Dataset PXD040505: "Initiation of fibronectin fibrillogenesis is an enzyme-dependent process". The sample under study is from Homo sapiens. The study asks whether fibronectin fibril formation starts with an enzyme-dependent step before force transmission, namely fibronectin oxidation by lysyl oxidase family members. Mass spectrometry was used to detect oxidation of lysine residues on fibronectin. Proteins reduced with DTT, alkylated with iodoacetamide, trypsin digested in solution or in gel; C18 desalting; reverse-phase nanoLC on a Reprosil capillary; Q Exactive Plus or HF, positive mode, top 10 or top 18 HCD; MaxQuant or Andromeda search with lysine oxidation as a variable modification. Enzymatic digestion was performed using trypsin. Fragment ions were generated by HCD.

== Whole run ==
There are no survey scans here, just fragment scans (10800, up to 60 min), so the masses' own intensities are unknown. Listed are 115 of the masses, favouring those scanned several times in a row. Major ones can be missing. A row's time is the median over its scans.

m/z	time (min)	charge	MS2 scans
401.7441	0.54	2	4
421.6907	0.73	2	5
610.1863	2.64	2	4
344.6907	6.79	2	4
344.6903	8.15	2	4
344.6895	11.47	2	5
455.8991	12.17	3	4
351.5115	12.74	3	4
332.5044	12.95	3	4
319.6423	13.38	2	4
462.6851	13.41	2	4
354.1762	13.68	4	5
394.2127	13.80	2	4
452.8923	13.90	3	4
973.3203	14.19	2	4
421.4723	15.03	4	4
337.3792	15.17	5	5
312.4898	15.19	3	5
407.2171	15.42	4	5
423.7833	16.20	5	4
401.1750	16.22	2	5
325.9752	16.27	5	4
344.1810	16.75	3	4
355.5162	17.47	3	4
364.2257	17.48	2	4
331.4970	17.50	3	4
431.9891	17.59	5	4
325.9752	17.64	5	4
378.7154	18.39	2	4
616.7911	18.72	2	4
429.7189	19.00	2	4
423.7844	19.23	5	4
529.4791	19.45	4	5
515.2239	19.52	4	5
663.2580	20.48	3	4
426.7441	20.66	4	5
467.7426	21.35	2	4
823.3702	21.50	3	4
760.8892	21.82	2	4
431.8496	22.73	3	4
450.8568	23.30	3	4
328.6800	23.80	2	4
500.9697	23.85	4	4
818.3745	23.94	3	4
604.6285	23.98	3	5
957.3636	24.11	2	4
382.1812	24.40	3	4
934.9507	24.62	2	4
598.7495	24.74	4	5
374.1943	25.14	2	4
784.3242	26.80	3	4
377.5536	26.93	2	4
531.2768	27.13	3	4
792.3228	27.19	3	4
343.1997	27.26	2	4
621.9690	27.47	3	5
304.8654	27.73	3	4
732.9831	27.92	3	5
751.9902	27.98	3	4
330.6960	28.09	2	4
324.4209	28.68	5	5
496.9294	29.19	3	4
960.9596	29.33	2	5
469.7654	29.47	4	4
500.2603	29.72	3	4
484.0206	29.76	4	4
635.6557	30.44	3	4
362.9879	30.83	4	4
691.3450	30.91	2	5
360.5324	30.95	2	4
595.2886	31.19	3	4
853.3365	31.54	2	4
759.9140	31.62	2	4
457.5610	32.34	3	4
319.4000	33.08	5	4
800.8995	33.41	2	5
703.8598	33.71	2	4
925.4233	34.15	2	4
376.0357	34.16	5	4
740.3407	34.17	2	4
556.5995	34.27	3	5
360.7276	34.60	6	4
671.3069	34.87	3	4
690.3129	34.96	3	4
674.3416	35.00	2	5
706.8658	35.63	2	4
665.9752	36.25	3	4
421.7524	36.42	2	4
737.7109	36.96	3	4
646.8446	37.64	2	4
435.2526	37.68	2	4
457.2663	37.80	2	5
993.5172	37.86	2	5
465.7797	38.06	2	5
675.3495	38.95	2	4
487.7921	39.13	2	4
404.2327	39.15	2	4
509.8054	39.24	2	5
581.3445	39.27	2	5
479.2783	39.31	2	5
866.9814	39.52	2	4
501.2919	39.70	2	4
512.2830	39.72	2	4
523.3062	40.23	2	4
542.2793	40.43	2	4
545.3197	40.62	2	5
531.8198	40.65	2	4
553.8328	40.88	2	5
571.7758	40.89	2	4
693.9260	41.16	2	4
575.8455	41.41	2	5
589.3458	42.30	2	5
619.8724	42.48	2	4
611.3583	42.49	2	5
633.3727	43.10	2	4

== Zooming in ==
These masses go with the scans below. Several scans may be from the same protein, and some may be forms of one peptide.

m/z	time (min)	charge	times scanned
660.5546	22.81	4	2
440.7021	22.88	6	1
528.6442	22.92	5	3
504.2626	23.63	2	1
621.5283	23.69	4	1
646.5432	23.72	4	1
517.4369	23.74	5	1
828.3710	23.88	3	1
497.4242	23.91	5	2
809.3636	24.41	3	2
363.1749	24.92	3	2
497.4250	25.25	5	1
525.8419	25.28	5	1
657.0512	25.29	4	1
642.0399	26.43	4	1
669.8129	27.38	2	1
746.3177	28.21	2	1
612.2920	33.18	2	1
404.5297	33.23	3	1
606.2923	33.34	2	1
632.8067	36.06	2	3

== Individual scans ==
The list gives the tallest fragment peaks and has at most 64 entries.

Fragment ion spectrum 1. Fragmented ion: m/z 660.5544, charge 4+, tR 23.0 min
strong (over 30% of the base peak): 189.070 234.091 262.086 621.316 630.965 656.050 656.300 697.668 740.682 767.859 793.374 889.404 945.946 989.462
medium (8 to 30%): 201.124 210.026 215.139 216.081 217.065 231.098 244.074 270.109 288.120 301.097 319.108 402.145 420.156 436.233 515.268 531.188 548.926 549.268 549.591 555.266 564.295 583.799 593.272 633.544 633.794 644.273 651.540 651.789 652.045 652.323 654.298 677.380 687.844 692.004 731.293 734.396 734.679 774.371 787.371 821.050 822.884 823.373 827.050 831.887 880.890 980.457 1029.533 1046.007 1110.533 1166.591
Assignments: 201.124 internal-LS; 215.139 internal-IT; 231.098 internal-TE; 234.091 a2; 244.074 b2-H2O; 262.086 b2; 270.109 internal-GTE-H2O; 288.120 internal-GTE; 301.097 b3-H2O; 319.108 b3; 402.145 b4-H2O; 420.156 b4; 436.233 y6++; 515.268 y8++; 531.188 b5-H2O; 583.799 y9++; 593.272 y14+++; 621.316 y4; 630.965 y15+++; 644.273 b6-H2O; 652.323 y10++; 656.050 parent-H2O++++; 656.300 parent-NH3++++; 687.844 y11++; 697.668 y17+++; 731.293 b7-H2O; 734.396 y5; 740.682 y18+++; 767.859 y12++; 774.371 y19+++; 793.374 y20+++; 822.884 y13-H2O++; 823.373 y13-NH3++; 827.050 y21+++; 831.887 y13++; 880.890 y14-NH3++; 889.404 y14++; 945.946 y15++; 980.457 y16-H2O++; 989.462 y16++; 1029.533 y8; 1046.007 y17++; 1110.533 y18++; 1166.591 y9
Candidates:
  C[Carbamidomethyl]TGTELSLDQC[Carbamidomethyl]AHHGTHITC[Carbamidomethyl]K[Carbamidomethyl]R - 0.50
  C[Carbamidomethyl]TGTELSLDQC[Carbamidomethyl]AHHGTH[Carbamidomethyl]ITC[Carbamidomethyl]KR - 0.25

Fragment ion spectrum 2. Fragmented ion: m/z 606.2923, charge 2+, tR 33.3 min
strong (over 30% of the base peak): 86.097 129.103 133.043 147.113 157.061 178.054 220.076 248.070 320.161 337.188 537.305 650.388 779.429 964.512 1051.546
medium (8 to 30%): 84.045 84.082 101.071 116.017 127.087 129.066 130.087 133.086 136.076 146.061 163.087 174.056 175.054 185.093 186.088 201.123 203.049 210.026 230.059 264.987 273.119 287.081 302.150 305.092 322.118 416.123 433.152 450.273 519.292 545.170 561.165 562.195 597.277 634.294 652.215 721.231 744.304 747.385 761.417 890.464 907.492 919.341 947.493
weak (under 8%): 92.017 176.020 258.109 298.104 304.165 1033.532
Assignments: 84.045 E-H2O immonium; 84.082 K-NH3 immonium; 86.097 L/I immonium; 101.071 Q immonium; 129.103 y1-H2O; 130.087 y1-NH3; 133.043 a1; 147.113 y1; 186.088 internal-GQ; 201.123 internal-LS; 220.076 a2; 230.059 b2-H2O; 248.070 b2; 258.109 internal-QE; 273.119 internal-SGQ; 287.081 b3-H2O; 304.165 internal-LW[Trp->Kynurenin]; 305.092 b3; 320.161 y2-NH3; 337.188 y2; 416.123 b4-NH3; 433.152 b4; 450.273 y3; 519.292 y4-H2O; 537.305 y4; 545.170 b5-NH3; 562.195 b5; 650.388 y5; 744.304 b7-H2O; 761.417 y6-H2O; 779.429 y6; 890.464 y7-NH3; 907.492 y7; 947.493 y8-NH3; 964.512 y8; 1033.532 y9-H2O; 1051.546 y9
Candidates:
  C[Carbamidomethyl]SGQELSLW[Trp->Kynurenin]K - 0.90

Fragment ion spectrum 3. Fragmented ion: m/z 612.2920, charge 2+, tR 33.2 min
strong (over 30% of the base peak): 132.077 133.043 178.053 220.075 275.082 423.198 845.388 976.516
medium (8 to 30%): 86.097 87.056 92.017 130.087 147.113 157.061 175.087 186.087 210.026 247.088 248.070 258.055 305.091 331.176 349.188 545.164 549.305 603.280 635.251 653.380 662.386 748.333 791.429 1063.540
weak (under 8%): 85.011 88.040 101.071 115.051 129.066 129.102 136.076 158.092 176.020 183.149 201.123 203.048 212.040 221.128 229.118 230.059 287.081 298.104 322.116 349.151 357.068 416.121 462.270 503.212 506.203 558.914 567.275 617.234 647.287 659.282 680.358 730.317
Relative to scan 2, this peptide measures about 12.00 Da heavier. Shared peaks include that scan's b2, b3 and y1. Shifted by that mass: that scan's y2 to 349.188, y3 to 462.270, y4 to 549.305, y5 to 662.386, y6 to 791.429.
Assignments: 86.097 L/I immonium; 101.071 Q immonium; 129.102 y1-H2O; 130.087 y1-NH3; 133.043 a1; 147.113 y1; 220.075 a2; 230.059 b2-H2O; 248.070 b2; 287.081 b3-H2O; 305.091 b3; 331.176 y2-H2O; 349.188 y2; 416.121 b4-NH3; 462.270 y3; 545.164 b5-NH3; 549.305 y4; 603.280 parent-H2O++; 662.386 y5; 791.429 y6; 976.516 y8; 1063.540 y9
Candidates:
  C[Carbamidomethyl]SGQELSLW[Oxidation]K - 0.90

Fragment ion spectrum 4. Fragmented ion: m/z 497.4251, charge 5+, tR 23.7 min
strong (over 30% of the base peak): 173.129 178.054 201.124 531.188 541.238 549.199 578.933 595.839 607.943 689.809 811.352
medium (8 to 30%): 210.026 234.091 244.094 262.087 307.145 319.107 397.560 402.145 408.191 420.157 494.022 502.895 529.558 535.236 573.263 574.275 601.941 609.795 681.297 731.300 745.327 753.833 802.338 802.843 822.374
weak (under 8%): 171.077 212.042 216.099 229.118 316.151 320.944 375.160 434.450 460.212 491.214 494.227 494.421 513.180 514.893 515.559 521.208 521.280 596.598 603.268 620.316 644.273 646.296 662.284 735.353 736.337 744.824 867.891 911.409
Assignments: 173.129 internal-LS-CO; 201.124 internal-LS; 216.099 internal-DQ-CO; 229.118 internal-LD; 234.091 a2; 244.094 internal-DQ; 262.087 b2; 307.145 y2; 316.151 internal-SLD; 319.107 b3; 402.145 b4-H2O; 408.191 y3; 420.157 b4; 460.212 y11+++; 494.022 parent-NH3^5; 494.227 parent-NH3^5 iso1; 502.895 y12+++; 521.280 y4; 531.188 b5-H2O; 541.238 y13+++; 549.199 b5; 574.275 y9++; 578.933 y14+++; 607.943 y15+++; 609.795 y10++; 644.273 b6-H2O; 662.284 b6; 681.297 y11-NH3++; 689.809 y11++; 731.300 b7-H2O; 744.824 y12-H2O++; 745.327 y12-NH3++; 753.833 y12++; 802.338 y13-H2O++; 802.843 y13-NH3++; 811.352 y13++; 867.891 y14++; 911.409 y15++
Candidates:
  C[Carbamidomethyl]TGTELSLDQC[Carbamidomethyl]AHHGTH[Carbamidomethyl]ITC[Carbamidomethyl]K - 0.25
  C[Carbamidomethyl]TGTELSLDQC[Carbamidomethyl]AH[Carbamidomethyl]HGTHITC[Carbamidomethyl]K - 0.25
  C[Carbamidomethyl]TGTELSLDQC[Carbamidomethyl]AHH[Carbamidomethyl]GTHITC[Carbamidomethyl]K - 0.25

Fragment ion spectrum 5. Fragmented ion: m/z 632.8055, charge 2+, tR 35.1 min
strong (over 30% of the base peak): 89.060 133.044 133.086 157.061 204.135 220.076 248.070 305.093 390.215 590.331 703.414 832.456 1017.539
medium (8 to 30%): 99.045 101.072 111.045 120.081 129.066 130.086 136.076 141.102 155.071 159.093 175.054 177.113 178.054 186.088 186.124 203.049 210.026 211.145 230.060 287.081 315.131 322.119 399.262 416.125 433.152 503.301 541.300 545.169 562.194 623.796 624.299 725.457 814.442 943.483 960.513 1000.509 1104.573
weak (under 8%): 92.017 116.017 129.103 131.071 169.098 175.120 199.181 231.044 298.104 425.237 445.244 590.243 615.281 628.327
Assignments: none
Candidates: none found

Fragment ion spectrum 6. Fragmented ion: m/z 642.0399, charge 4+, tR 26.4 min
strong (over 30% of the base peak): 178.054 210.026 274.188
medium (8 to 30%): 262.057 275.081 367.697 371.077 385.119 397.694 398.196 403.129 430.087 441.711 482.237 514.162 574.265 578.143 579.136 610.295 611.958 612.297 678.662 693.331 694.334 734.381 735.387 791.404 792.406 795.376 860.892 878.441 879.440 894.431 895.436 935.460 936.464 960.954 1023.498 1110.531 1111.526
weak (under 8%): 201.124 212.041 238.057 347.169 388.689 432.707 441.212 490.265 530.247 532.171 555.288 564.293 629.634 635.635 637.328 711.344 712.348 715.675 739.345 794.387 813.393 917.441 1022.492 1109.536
Assignments: 385.119 b4-H2O; 403.129 b4; 514.162 b5-H2O; 532.171 b5; 555.288 y9++; 564.293 y4; 574.265 y14+++; 611.958 y15+++; 612.297 y15+++ iso1; 678.662 y17+++; 739.345 y12++; 860.892 y14++; 917.441 y15++; 960.954 y16++
Candidates:
  C[Pyro-carbamidomethyl]TGTELSLDQC[Carbamidomethyl]AHHGTHITC[Carbamidomethyl]KR - 0.35

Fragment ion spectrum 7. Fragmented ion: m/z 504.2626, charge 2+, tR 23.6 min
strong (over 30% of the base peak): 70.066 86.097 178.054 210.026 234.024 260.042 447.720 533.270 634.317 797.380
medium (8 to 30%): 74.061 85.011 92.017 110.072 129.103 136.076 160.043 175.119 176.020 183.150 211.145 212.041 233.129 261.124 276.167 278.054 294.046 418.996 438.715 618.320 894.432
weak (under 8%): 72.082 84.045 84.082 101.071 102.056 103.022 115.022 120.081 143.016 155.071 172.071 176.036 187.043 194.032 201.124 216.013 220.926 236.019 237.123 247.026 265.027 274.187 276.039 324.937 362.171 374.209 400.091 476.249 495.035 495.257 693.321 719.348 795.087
Assignments: 70.066 P immonium; 74.061 T immonium; 84.045 E-H2O immonium; 86.097 L/I immonium; 102.056 E immonium; 136.076 Y immonium; 175.119 y1; 183.150 a2; 211.145 b2; 233.129 internal-PY-CO; 261.124 internal-PY; 276.167 y2; 362.171 internal-PYT; 374.209 b3; 438.715 y8-H2O++; 447.720 y8++; 476.249 y4; 495.257 parent-H2O++; 533.270 y5; 634.317 y6; 797.380 y7; 894.432 y8
Candidates:
  LPYTGAETR - 0.99

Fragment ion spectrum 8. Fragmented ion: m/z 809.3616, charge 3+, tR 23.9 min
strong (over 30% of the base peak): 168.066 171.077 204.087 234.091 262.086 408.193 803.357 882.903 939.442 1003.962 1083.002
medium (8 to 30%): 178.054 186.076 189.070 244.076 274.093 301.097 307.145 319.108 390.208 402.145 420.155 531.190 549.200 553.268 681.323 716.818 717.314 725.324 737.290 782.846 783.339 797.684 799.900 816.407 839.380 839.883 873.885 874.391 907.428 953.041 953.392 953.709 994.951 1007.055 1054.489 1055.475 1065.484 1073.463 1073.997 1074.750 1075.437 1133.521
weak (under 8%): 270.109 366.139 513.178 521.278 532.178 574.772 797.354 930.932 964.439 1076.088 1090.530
Assignments: 234.091 a2; 244.076 b2-H2O; 262.086 b2; 301.097 b3-H2O; 307.145 y2; 319.108 b3; 402.145 b4-H2O; 408.193 y3; 420.155 b4; 521.278 y4; 531.190 b5-H2O; 549.200 b5; 716.818 y12-NH3++; 717.314 y12-NH3++ iso1; 725.324 y12++; 782.846 y13++; 803.357 parent-H2O+++; 816.407 y7; 839.380 y14++; 839.883 y14++ iso1; 873.885 y15-H2O++; 874.391 y15-NH3++; 882.903 y15++; 930.932 y16-NH3++; 939.442 y16++; 953.392 b17++; 994.951 y17-H2O++; 1003.962 y17++; 1054.489 y18++; 1073.997 y19-H2O++; 1083.002 y19++; 1090.530 y9; 1133.521 y20++
Candidates:
  C[Carbamidomethyl]TGTELSLDQC[Carbamidomethyl]AHHGTHITC[Carbamidomethyl]K - 0.99

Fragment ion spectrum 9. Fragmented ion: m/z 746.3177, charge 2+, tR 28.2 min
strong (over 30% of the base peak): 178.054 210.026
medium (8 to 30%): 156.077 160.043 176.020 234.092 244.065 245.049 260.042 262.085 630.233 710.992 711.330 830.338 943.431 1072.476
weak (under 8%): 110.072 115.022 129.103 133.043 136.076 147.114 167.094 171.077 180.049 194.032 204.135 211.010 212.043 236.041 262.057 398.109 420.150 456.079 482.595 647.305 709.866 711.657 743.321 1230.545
Assignments: 110.072 H immonium; 133.043 a1; 156.077 y1; 234.092 a2; 262.085 b2; 420.150 b4; 630.233 y5; 743.321 y6; 830.338 y7; 943.431 y8; 1072.476 y9; 1230.545 y11
Candidates:
  C[Carbamidomethyl]TGTELSLDQC[Carbamidomethyl]AH - 0.99

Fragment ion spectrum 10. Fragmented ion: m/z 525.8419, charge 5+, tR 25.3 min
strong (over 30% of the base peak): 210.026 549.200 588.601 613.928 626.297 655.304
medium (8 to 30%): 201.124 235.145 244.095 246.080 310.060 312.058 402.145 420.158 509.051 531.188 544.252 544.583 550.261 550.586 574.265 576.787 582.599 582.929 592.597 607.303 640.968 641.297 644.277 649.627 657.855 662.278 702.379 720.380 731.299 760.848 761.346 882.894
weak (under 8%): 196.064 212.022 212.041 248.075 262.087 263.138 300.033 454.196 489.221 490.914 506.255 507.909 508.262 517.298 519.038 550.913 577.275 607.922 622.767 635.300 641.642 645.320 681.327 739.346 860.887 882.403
Relative to scan 8, this peptide measures about 199.11 Da heavier. Shared peaks include that scan's b2, b4 and b5. Moved by the same mass, divided by the ion's charge: that scan's y2 to 506.255 (y3 here), y3 to 607.303 (y4 here), y4 to 720.380 (y5 here), y13++ to 882.403 (y14++ here).
Assignments: 201.124 internal-LS; 244.095 internal-DQ; 262.087 b2; 402.145 b4-H2O; 420.158 b4; 489.221 y3-NH3; 506.255 y3; 508.262 y8++; 531.188 b5-H2O; 549.200 b5; 550.261 y13+++; 576.787 y9++; 588.601 y14+++; 607.303 y4; 626.297 y15+++; 644.277 b6-H2O; 645.320 y10++; 655.304 y16+++; 662.278 b6; 702.379 y5-H2O; 720.380 y5; 731.299 b7-H2O; 760.848 y12++; 761.346 y12++ iso1; 882.403 y14++
Candidates:
  C[Carbamidomethyl]TGTELSLDQC[Carbamidomethyl]AHHGTHITC[Carbamidomethyl]K[Carbamyl]R - 0.85

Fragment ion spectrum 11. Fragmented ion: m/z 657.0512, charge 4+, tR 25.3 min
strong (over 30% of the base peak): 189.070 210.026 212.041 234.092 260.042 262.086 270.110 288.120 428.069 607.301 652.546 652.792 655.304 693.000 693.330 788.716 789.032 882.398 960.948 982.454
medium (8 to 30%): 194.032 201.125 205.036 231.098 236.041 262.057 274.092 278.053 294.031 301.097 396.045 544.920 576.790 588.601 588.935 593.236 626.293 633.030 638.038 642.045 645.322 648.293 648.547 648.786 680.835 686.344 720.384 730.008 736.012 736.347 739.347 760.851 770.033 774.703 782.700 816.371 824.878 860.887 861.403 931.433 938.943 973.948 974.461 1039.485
Same neutral mass as scan 10, in a different charge state and at about the same time. The peaks in common include scan 10's y5, y9++, y10++, y12++, y14++, y14+++, y15+++ and y16+++.
Assignments: 201.125 internal-LS; 231.098 internal-TE; 234.092 a2; 262.086 b2; 270.110 internal-GTE-H2O; 288.120 internal-GTE; 301.097 b3-H2O; 576.790 y9++; 588.601 y14+++; 607.301 y4; 626.293 y15+++; 645.322 y10++; 652.546 parent-H2O++++; 652.792 parent-NH3++++; 655.304 y16+++; 680.835 y11++; 693.000 y17+++; 693.330 y17+++ iso1; 720.384 y5; 736.012 y18+++; 736.347 y18+++ iso1; 760.851 y12++; 788.716 y20+++; 816.371 y13-NH3++; 824.878 y13++; 882.398 y14++; 938.943 y15++; 973.948 y16-NH3++; 982.454 y16++
Candidates:
  C[Carbamidomethyl]TGTELSLDQC[Carbamidomethyl]AHHGTHITC[Carbamidomethyl]K[Carbamyl]R - 0.80

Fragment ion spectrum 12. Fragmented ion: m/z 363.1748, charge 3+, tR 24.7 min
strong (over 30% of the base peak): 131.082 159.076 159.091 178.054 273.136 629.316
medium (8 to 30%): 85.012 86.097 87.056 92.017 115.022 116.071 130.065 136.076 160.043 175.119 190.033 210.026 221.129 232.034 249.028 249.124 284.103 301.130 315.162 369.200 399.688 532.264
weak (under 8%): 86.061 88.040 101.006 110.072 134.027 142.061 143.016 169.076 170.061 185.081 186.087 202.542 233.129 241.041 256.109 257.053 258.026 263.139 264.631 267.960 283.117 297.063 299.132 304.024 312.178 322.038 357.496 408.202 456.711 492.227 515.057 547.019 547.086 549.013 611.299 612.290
Assignments: 87.056 N immonium; 110.072 H immonium; 131.082 a2; 136.076 Y immonium; 159.076 b2; 159.091 W immonium; 175.119 y1; 186.087 internal-AN; 273.136 internal-NW-CO; 301.130 internal-NW; 312.178 y2; 315.162 y5++; 357.496 parent-NH3+++; 369.200 y3; 399.688 y6-NH3++; 408.202 y6++; 456.711 y7-NH3++; 492.227 y8-NH3++; 532.264 y4; 612.290 y5-NH3; 629.316 y5
Candidates:
  SANWPYGHR - 0.99

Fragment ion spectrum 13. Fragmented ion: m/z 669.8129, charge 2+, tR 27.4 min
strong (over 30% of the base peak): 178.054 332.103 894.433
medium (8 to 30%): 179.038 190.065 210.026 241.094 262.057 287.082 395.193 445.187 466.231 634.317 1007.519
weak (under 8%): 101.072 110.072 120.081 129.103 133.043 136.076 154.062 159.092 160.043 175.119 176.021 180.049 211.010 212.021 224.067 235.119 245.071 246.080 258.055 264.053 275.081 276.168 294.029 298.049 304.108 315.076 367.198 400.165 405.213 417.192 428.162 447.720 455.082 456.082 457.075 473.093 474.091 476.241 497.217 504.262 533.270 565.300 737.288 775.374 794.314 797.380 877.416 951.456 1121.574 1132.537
Assignments: none
Candidates: no reliable match

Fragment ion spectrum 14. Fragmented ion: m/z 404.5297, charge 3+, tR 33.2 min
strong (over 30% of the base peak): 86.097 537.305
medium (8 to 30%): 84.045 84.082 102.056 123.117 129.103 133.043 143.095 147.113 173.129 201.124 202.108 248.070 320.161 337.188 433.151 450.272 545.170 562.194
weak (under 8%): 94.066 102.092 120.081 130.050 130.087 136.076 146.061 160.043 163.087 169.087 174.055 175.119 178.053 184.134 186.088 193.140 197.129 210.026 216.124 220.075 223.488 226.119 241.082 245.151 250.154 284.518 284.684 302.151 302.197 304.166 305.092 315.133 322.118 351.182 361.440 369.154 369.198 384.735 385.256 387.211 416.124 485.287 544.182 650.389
The same neutral mass as scan 2, in a different charge state and at about the same time. Shared peaks include scan 2's b3, b4, b5, y1, y2, y3, y4 and y5.
Assignments: 84.045 E-H2O immonium; 84.082 K-NH3 immonium; 86.097 L/I immonium; 102.056 E immonium; 129.103 y1-H2O; 130.087 y1-NH3; 133.043 a1; 147.113 y1; 173.129 internal-LS-CO; 186.088 internal-GQ; 201.124 internal-LS; 220.075 a2; 248.070 b2; 304.166 internal-LW[Trp->Kynurenin]; 305.092 b3; 315.133 internal-GQE; 320.161 y2-NH3; 337.188 y2; 416.124 b4-NH3; 433.151 b4; 450.272 y3; 537.305 y4; 544.182 b5-H2O; 545.170 b5-NH3; 562.194 b5; 650.389 y5
Candidates:
  C[Carbamidomethyl]SGQELSLW[Trp->Kynurenin]K - 0.90

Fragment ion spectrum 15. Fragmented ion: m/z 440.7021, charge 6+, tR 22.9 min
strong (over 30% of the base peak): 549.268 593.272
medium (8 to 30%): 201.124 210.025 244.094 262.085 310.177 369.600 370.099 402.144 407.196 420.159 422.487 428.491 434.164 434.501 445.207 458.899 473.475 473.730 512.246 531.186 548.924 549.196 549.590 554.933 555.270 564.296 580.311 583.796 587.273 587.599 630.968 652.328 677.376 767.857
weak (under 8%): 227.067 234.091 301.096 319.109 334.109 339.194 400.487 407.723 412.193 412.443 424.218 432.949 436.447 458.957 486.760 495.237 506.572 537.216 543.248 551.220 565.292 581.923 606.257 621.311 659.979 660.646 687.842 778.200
Compared with scan 10, the neutral mass is about 14.00 Da heavier. Shared peaks include that scan's b2, b4 and b5. Shifted by that mass, divided by the ion's charge: that scan's y9++ to 583.796, y10++ to 652.328, y12++ to 767.857, y13+++ to 554.933, y14+++ to 593.272.
Assignments: 201.124 internal-LS; 234.091 a2; 244.094 internal-DQ; 262.085 b2; 301.096 b3-H2O; 319.109 b3; 339.194 y5++; 402.144 b4-H2O; 407.723 y6++; 420.159 b4; 458.899 y11+++; 486.760 y8++; 512.246 y12+++; 531.186 b5-H2O; 549.196 b5; 554.933 y13+++; 555.270 y13+++ iso1; 564.296 y4; 583.796 y9++; 593.272 y14+++; 630.968 y15+++; 652.328 y10++; 659.979 y16+++; 677.376 y5; 687.842 y11++; 767.857 y12++
Candidates:
  C[Carbamidomethyl]TGTELSLDQC[Carbamidomethyl]AHH[Carbamidomethyl]GTHITC[Carbamidomethyl]KR - 0.55
  C[Carbamidomethyl]TGTELSLDQC[Carbamidomethyl]AHHGTH[Carbamidomethyl]ITC[Carbamidomethyl]KR - 0.15
  C[Carbamidomethyl]TGTELSLDQC[Carbamidomethyl]AH[Carbamidomethyl]HGTHITC[Carbamidomethyl]KR - 0.05

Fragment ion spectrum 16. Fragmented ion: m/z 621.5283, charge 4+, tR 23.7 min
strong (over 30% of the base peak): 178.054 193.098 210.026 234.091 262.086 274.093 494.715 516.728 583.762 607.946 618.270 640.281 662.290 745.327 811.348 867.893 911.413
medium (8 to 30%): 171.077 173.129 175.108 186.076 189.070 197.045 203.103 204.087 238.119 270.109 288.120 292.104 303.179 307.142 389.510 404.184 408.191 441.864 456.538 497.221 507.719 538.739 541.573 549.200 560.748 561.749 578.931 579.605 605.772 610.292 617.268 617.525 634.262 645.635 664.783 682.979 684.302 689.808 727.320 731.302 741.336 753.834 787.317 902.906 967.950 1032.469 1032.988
Assignments: 234.091 a2; 262.086 b2; 270.109 internal-GTE-H2O; 288.120 internal-GTE; 307.142 y2; 408.191 y3; 549.200 b5; 578.931 y14+++; 607.946 y15+++; 617.268 parent-NH3++++; 617.525 parent-NH3++++ iso1; 645.635 y16+++; 662.290 b6; 689.808 y11++; 731.302 b7-H2O; 741.336 y19+++; 745.327 y12-NH3++; 753.834 y12++; 811.348 y13++; 867.893 y14++; 902.906 y15-NH3++; 911.413 y15++; 967.950 y16++; 1032.469 y17++
Candidates:
  C[Carbamidomethyl]TGTELSLDQC[Carbamidomethyl]AHHGTH[Carbamidomethyl]ITC[Carbamidomethyl]K - 0.25
  C[Carbamidomethyl]TGTELSLDQC[Carbamidomethyl]AH[Carbamidomethyl]HGTHITC[Carbamidomethyl]K - 0.25
  C[Carbamidomethyl]TGTELSLDQC[Carbamidomethyl]AHH[Carbamidomethyl]GTHITC[Carbamidomethyl]K - 0.25

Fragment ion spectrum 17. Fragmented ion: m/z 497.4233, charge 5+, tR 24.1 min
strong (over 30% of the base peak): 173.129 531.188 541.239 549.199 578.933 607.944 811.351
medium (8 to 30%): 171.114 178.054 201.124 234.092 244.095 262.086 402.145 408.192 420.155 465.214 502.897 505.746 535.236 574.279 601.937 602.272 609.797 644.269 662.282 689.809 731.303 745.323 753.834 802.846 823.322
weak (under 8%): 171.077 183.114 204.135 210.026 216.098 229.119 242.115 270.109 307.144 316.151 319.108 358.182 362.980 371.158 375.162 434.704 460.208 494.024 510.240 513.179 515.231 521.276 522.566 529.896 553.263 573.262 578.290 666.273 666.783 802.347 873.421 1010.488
Relative to scan 8, the neutral mass is about 57.02 Da heavier. Recurring here: scan 8's b2, b3, b4, b5, y2, y3 and y4. Shifted by that mass, divided by the ion's charge: that scan's y7 to 873.421, y12++ to 753.834, y13++ to 811.351.
Assignments: 173.129 internal-LS-CO; 183.114 internal-LS-H2O; 201.124 internal-LS; 216.098 internal-DQ-CO; 229.119 internal-LD; 234.092 a2; 244.095 internal-DQ; 262.086 b2; 307.144 y2; 316.151 internal-SLD; 319.108 b3; 358.182 y5++; 402.145 b4-H2O; 408.192 y3; 420.155 b4; 460.208 y11+++; 502.897 y12+++; 505.746 y8++; 521.276 y4; 531.188 b5-H2O; 541.239 y13+++; 549.199 b5; 574.279 y9++; 578.933 y14+++; 607.944 y15+++; 609.797 y10++; 644.269 b6-H2O; 662.282 b6; 689.809 y11++; 731.303 b7-H2O; 745.323 y12-NH3++; 753.834 y12++; 802.347 y13-H2O++; 802.846 y13-NH3++; 811.351 y13++; 873.421 y7; 1010.488 y8
Candidates:
  C[Carbamidomethyl]TGTELSLDQC[Carbamidomethyl]AHHGTH[Carbamidomethyl]ITC[Carbamidomethyl]K - 0.70

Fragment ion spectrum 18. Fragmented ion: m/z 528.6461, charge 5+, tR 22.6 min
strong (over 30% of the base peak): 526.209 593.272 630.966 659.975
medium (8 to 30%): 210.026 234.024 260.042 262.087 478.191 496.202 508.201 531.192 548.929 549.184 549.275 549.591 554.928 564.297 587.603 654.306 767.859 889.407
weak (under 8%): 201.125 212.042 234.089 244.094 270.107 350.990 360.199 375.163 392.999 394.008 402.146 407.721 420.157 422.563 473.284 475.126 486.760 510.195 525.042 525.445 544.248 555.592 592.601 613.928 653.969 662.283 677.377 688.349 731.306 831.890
Assignments: 201.125 internal-LS; 234.089 a2; 244.094 internal-DQ; 262.087 b2; 402.146 b4-H2O; 407.721 y6++; 420.157 b4; 486.760 y8++; 525.042 parent-H2O^5; 531.192 b5-H2O; 554.928 y13+++; 564.297 y4; 593.272 y14+++; 630.966 y15+++; 659.975 y16+++; 662.283 b6; 677.377 y5; 731.306 b7-H2O; 767.859 y12++; 831.890 y13++; 889.407 y14++
Candidates:
  C[Carbamidomethyl]TGTELSLDQC[Carbamidomethyl]AH[Carbamidomethyl]HGTHITC[Carbamidomethyl]KR - 0.35
  C[Carbamidomethyl]TGTELSLDQC[Carbamidomethyl]AHH[Carbamidomethyl]GTHITC[Carbamidomethyl]KR - 0.35
  C[Carbamidomethyl]TGTELSLDQC[Carbamidomethyl]AHHGTH[Carbamidomethyl]ITC[Carbamidomethyl]KR - 0.05

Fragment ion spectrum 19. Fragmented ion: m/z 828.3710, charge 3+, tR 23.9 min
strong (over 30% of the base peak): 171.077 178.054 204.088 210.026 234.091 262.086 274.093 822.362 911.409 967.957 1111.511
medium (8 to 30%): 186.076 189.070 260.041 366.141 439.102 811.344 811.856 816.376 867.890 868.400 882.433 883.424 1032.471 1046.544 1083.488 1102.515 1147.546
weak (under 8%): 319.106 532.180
Assignments: 234.091 a2; 262.086 b2; 319.106 b3; 811.344 y13++; 822.362 parent-H2O+++; 867.890 y14++; 911.409 y15++; 967.957 y16++; 1032.471 y17++; 1102.515 y19-H2O++; 1111.511 y19++; 1147.546 y9
Candidates:
  C[Carbamidomethyl]TGTELSLDQC[Carbamidomethyl]AHHGTH[Carbamidomethyl]ITC[Carbamidomethyl]K - 0.10
  C[Carbamidomethyl]TGTELSLDQC[Carbamidomethyl]AH[Carbamidomethyl]HGTHITC[Carbamidomethyl]K - 0.10
  C[Carbamidomethyl]TGTELSLDQC[Carbamidomethyl]AHH[Carbamidomethyl]GTHITC[Carbamidomethyl]K - 0.10

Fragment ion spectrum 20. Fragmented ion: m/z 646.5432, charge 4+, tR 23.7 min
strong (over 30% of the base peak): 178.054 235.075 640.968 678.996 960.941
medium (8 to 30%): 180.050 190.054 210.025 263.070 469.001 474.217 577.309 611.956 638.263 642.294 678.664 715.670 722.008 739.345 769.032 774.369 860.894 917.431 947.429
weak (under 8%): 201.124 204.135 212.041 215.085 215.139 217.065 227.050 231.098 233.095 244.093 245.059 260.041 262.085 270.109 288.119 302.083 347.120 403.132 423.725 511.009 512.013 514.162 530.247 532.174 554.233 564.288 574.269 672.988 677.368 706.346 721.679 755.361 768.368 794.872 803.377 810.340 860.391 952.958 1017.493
Assignments: 262.085 b2; 270.109 internal-GTE-H2O; 288.119 internal-GTE; 564.288 y4; 574.269 y14+++; 611.956 y15+++; 640.968 y16+++; 677.368 y5; 678.664 y17+++; 678.996 y17+++ iso1; 721.679 y18+++; 722.008 y18+++ iso1; 739.345 y12++; 755.361 y19+++; 774.369 y20+++; 794.872 y13-NH3++; 803.377 y13++; 860.894 y14++; 917.431 y15++; 960.941 y16++; 1017.493 y17++
Candidates:
  C[Carbamidomethyl]TGTELSLDQC[Carbamidomethyl]AHHGTHITC[Carbamidomethyl]KR with an M+1 precursor - 0.90

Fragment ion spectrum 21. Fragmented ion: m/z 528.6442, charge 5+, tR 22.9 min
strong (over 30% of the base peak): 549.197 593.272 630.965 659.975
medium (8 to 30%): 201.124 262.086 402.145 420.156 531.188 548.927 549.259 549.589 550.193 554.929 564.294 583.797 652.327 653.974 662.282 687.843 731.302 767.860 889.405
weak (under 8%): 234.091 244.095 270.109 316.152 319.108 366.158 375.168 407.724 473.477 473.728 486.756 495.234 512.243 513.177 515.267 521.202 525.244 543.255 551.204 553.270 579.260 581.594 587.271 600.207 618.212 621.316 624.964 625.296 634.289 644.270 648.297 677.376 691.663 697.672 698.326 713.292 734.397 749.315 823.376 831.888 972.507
Assignments: 201.124 internal-LS; 234.091 a2; 244.095 internal-DQ; 262.086 b2; 316.152 internal-SLD; 319.108 b3; 375.168 internal-ITC[Carbamidomethyl]; 402.145 b4-H2O; 407.724 y6++; 420.156 b4; 486.756 y8++; 512.243 y12+++; 521.202 a5; 525.244 parent-NH3^5; 531.188 b5-H2O; 549.197 b5; 554.929 y13+++; 564.294 y4; 583.797 y9++; 593.272 y14+++; 630.965 y15+++; 634.289 a6; 644.270 b6-H2O; 652.327 y10++; 659.975 y16+++; 662.282 b6; 677.376 y5; 687.843 y11++; 697.672 y17+++; 731.302 b7-H2O; 749.315 b7; 767.860 y12++; 823.376 y13-NH3++; 831.888 y13++; 889.405 y14++; 972.507 y8
Candidates:
  C[Carbamidomethyl]TGTELSLDQC[Carbamidomethyl]AHH[Carbamidomethyl]GTHITC[Carbamidomethyl]KR - 0.35
  C[Carbamidomethyl]TGTELSLDQC[Carbamidomethyl]AHHGTH[Carbamidomethyl]ITC[Carbamidomethyl]KR - 0.25
  C[Carbamidomethyl]TGTELSLDQC[Carbamidomethyl]AHHGTHITC[Carbamidomethyl]K[Carbamidomethyl]R - 0.05

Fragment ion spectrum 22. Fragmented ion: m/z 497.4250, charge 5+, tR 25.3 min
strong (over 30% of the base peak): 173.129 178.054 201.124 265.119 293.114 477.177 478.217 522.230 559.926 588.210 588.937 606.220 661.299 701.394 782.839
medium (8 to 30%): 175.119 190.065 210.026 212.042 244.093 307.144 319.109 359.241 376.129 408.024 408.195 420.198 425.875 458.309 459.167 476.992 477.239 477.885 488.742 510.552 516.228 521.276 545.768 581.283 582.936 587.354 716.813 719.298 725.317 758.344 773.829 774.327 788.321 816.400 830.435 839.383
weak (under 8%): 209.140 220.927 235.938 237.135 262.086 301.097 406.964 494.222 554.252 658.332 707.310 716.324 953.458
Relative to scan 8, the neutral mass is about 57.03 Da heavier. Shared peaks include that scan's y2, y3, y4, y7, y13++ and y14++. Moved by the same mass: that scan's b2 to 319.109, b3 to 376.129, b4 to 477.177, b5 to 606.220.
Assignments: 173.129 internal-LS-CO; 190.065 a1; 201.124 internal-LS; 244.093 internal-DQ; 262.086 internal-TC[Carbamidomethyl]; 301.097 b2-H2O; 307.144 y2; 319.109 b2; 376.129 b3; 408.195 y3; 459.167 b4-H2O; 477.177 b4; 477.239 y8++; 521.276 y4; 522.230 y13+++; 545.768 y9++; 559.926 y14+++; 581.283 y10++; 588.210 b5-H2O; 588.937 y15+++; 606.220 b5; 658.332 y5; 661.299 y11++; 716.324 y12-H2O++; 716.813 y12-NH3++; 719.298 b6; 773.829 y13-H2O++; 774.327 y13-NH3++; 782.839 y13++; 788.321 b7-H2O; 816.400 y7; 839.383 y14++; 953.458 y8
Candidates:
  [Carbamidomethyl]-C[Carbamidomethyl]TGTELSLDQC[Carbamidomethyl]AHHGTHITC[Carbamidomethyl]K - 0.70

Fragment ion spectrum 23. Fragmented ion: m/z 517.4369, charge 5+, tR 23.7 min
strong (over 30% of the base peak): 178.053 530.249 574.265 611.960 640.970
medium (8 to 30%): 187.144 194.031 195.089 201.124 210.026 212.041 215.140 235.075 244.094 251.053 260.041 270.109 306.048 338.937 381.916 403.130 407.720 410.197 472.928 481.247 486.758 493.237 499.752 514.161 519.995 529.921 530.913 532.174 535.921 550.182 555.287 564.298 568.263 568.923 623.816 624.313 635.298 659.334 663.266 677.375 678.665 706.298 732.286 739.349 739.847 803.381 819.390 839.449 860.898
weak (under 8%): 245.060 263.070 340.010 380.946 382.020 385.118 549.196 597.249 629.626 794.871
Assignments: 407.720 y6++; 486.758 y8++; 493.237 y12+++; 535.921 y13+++; 549.196 b5; 555.287 y9++; 564.298 y4; 574.265 y14+++; 611.960 y15+++; 623.816 y10++; 624.313 y10++ iso1; 640.970 y16+++; 659.334 y11++; 677.375 y5; 678.665 y17+++; 739.349 y12++; 739.847 y12++ iso1; 794.871 y13-NH3++; 803.381 y13++; 860.898 y14++
Candidates:
  C[Carbamidomethyl]TGTELSLDQC[Carbamidomethyl]AHHGTHITC[Carbamidomethyl]KR with an M+1 precursor - 0.90

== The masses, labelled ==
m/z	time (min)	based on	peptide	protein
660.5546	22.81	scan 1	C[Carbamidomethyl]TGTELSLDQC[Carbamidomethyl]AHHGTHITC[Carbamidomethyl]K[Carbamidomethyl]R (only a guess)	LOXL3, if the peptide is right
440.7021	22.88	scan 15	C[Carbamidomethyl]TGTELSLDQC[Carbamidomethyl]AHH[Carbamidomethyl]GTHITC[Carbamidomethyl]KR (uncertain)	LOXL3, if the peptide is right
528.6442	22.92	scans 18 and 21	C[Carbamidomethyl]TGTELSLDQC[Carbamidomethyl]AHH[Carbamidomethyl]GTHITC[Carbamidomethyl]KR (only a guess)	LOXL3, if the peptide is right
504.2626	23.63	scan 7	LPYTGAETR	LOXL3
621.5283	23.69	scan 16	C[Carbamidomethyl]TGTELSLDQC[Carbamidomethyl]AHHGTH[Carbamidomethyl]ITC[Carbamidomethyl]K (only a guess)	LOXL3, if the peptide is right
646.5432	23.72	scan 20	C[Carbamidomethyl]TGTELSLDQC[Carbamidomethyl]AHHGTHITC[Carbamidomethyl]KR with an M+1 precursor	LOXL3
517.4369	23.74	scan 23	C[Carbamidomethyl]TGTELSLDQC[Carbamidomethyl]AHHGTHITC[Carbamidomethyl]KR with an M+1 precursor	LOXL3
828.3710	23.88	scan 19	C[Carbamidomethyl]TGTELSLDQC[Carbamidomethyl]AHHGTH[Carbamidomethyl]ITC[Carbamidomethyl]K (only a guess)	LOXL3, if the peptide is right
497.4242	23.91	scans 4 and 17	C[Carbamidomethyl]TGTELSLDQC[Carbamidomethyl]AHHGTH[Carbamidomethyl]ITC[Carbamidomethyl]K (uncertain)	LOXL3, if the peptide is right
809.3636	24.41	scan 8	C[Carbamidomethyl]TGTELSLDQC[Carbamidomethyl]AHHGTHITC[Carbamidomethyl]K	LOXL3
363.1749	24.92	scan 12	SANWPYGHR	LOXL3
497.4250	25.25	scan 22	[Carbamidomethyl]-C[Carbamidomethyl]TGTELSLDQC[Carbamidomethyl]AHHGTHITC[Carbamidomethyl]K (uncertain)	LOXL3, if the peptide is right
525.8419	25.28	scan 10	C[Carbamidomethyl]TGTELSLDQC[Carbamidomethyl]AHHGTHITC[Carbamidomethyl]K[Carbamyl]R	LOXL3
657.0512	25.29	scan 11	C[Carbamidomethyl]TGTELSLDQC[Carbamidomethyl]AHHGTHITC[Carbamidomethyl]K[Carbamyl]R (uncertain)	LOXL3, if the peptide is right
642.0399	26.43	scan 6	C[Pyro-carbamidomethyl]TGTELSLDQC[Carbamidomethyl]AHHGTHITC[Carbamidomethyl]KR (only a guess)	LOXL3, if the peptide is right
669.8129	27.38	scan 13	not assigned	-
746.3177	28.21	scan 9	C[Carbamidomethyl]TGTELSLDQC[Carbamidomethyl]AH	LOXL3
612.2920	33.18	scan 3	C[Carbamidomethyl]SGQELSLW[Oxidation]K	LOXL3
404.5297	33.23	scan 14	C[Carbamidomethyl]SGQELSLW[Trp->Kynurenin]K	LOXL3
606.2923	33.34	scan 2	C[Carbamidomethyl]SGQELSLW[Trp->Kynurenin]K	LOXL3
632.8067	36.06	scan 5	not assigned	-

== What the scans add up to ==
- Scans 2, 3, 7, 8, 9, 10, 12, 14, 20 and 23: 6 peptides of Lysyl oxidase homolog 3 (LOXL3, P58215). These scans cover residues 376-385, 408-416, 492-513 and 567-575 of its 753 residues. Scans 1, 4, 6, 11, 15, 16, 17, 18, 19, 21 and 22 may belong here too.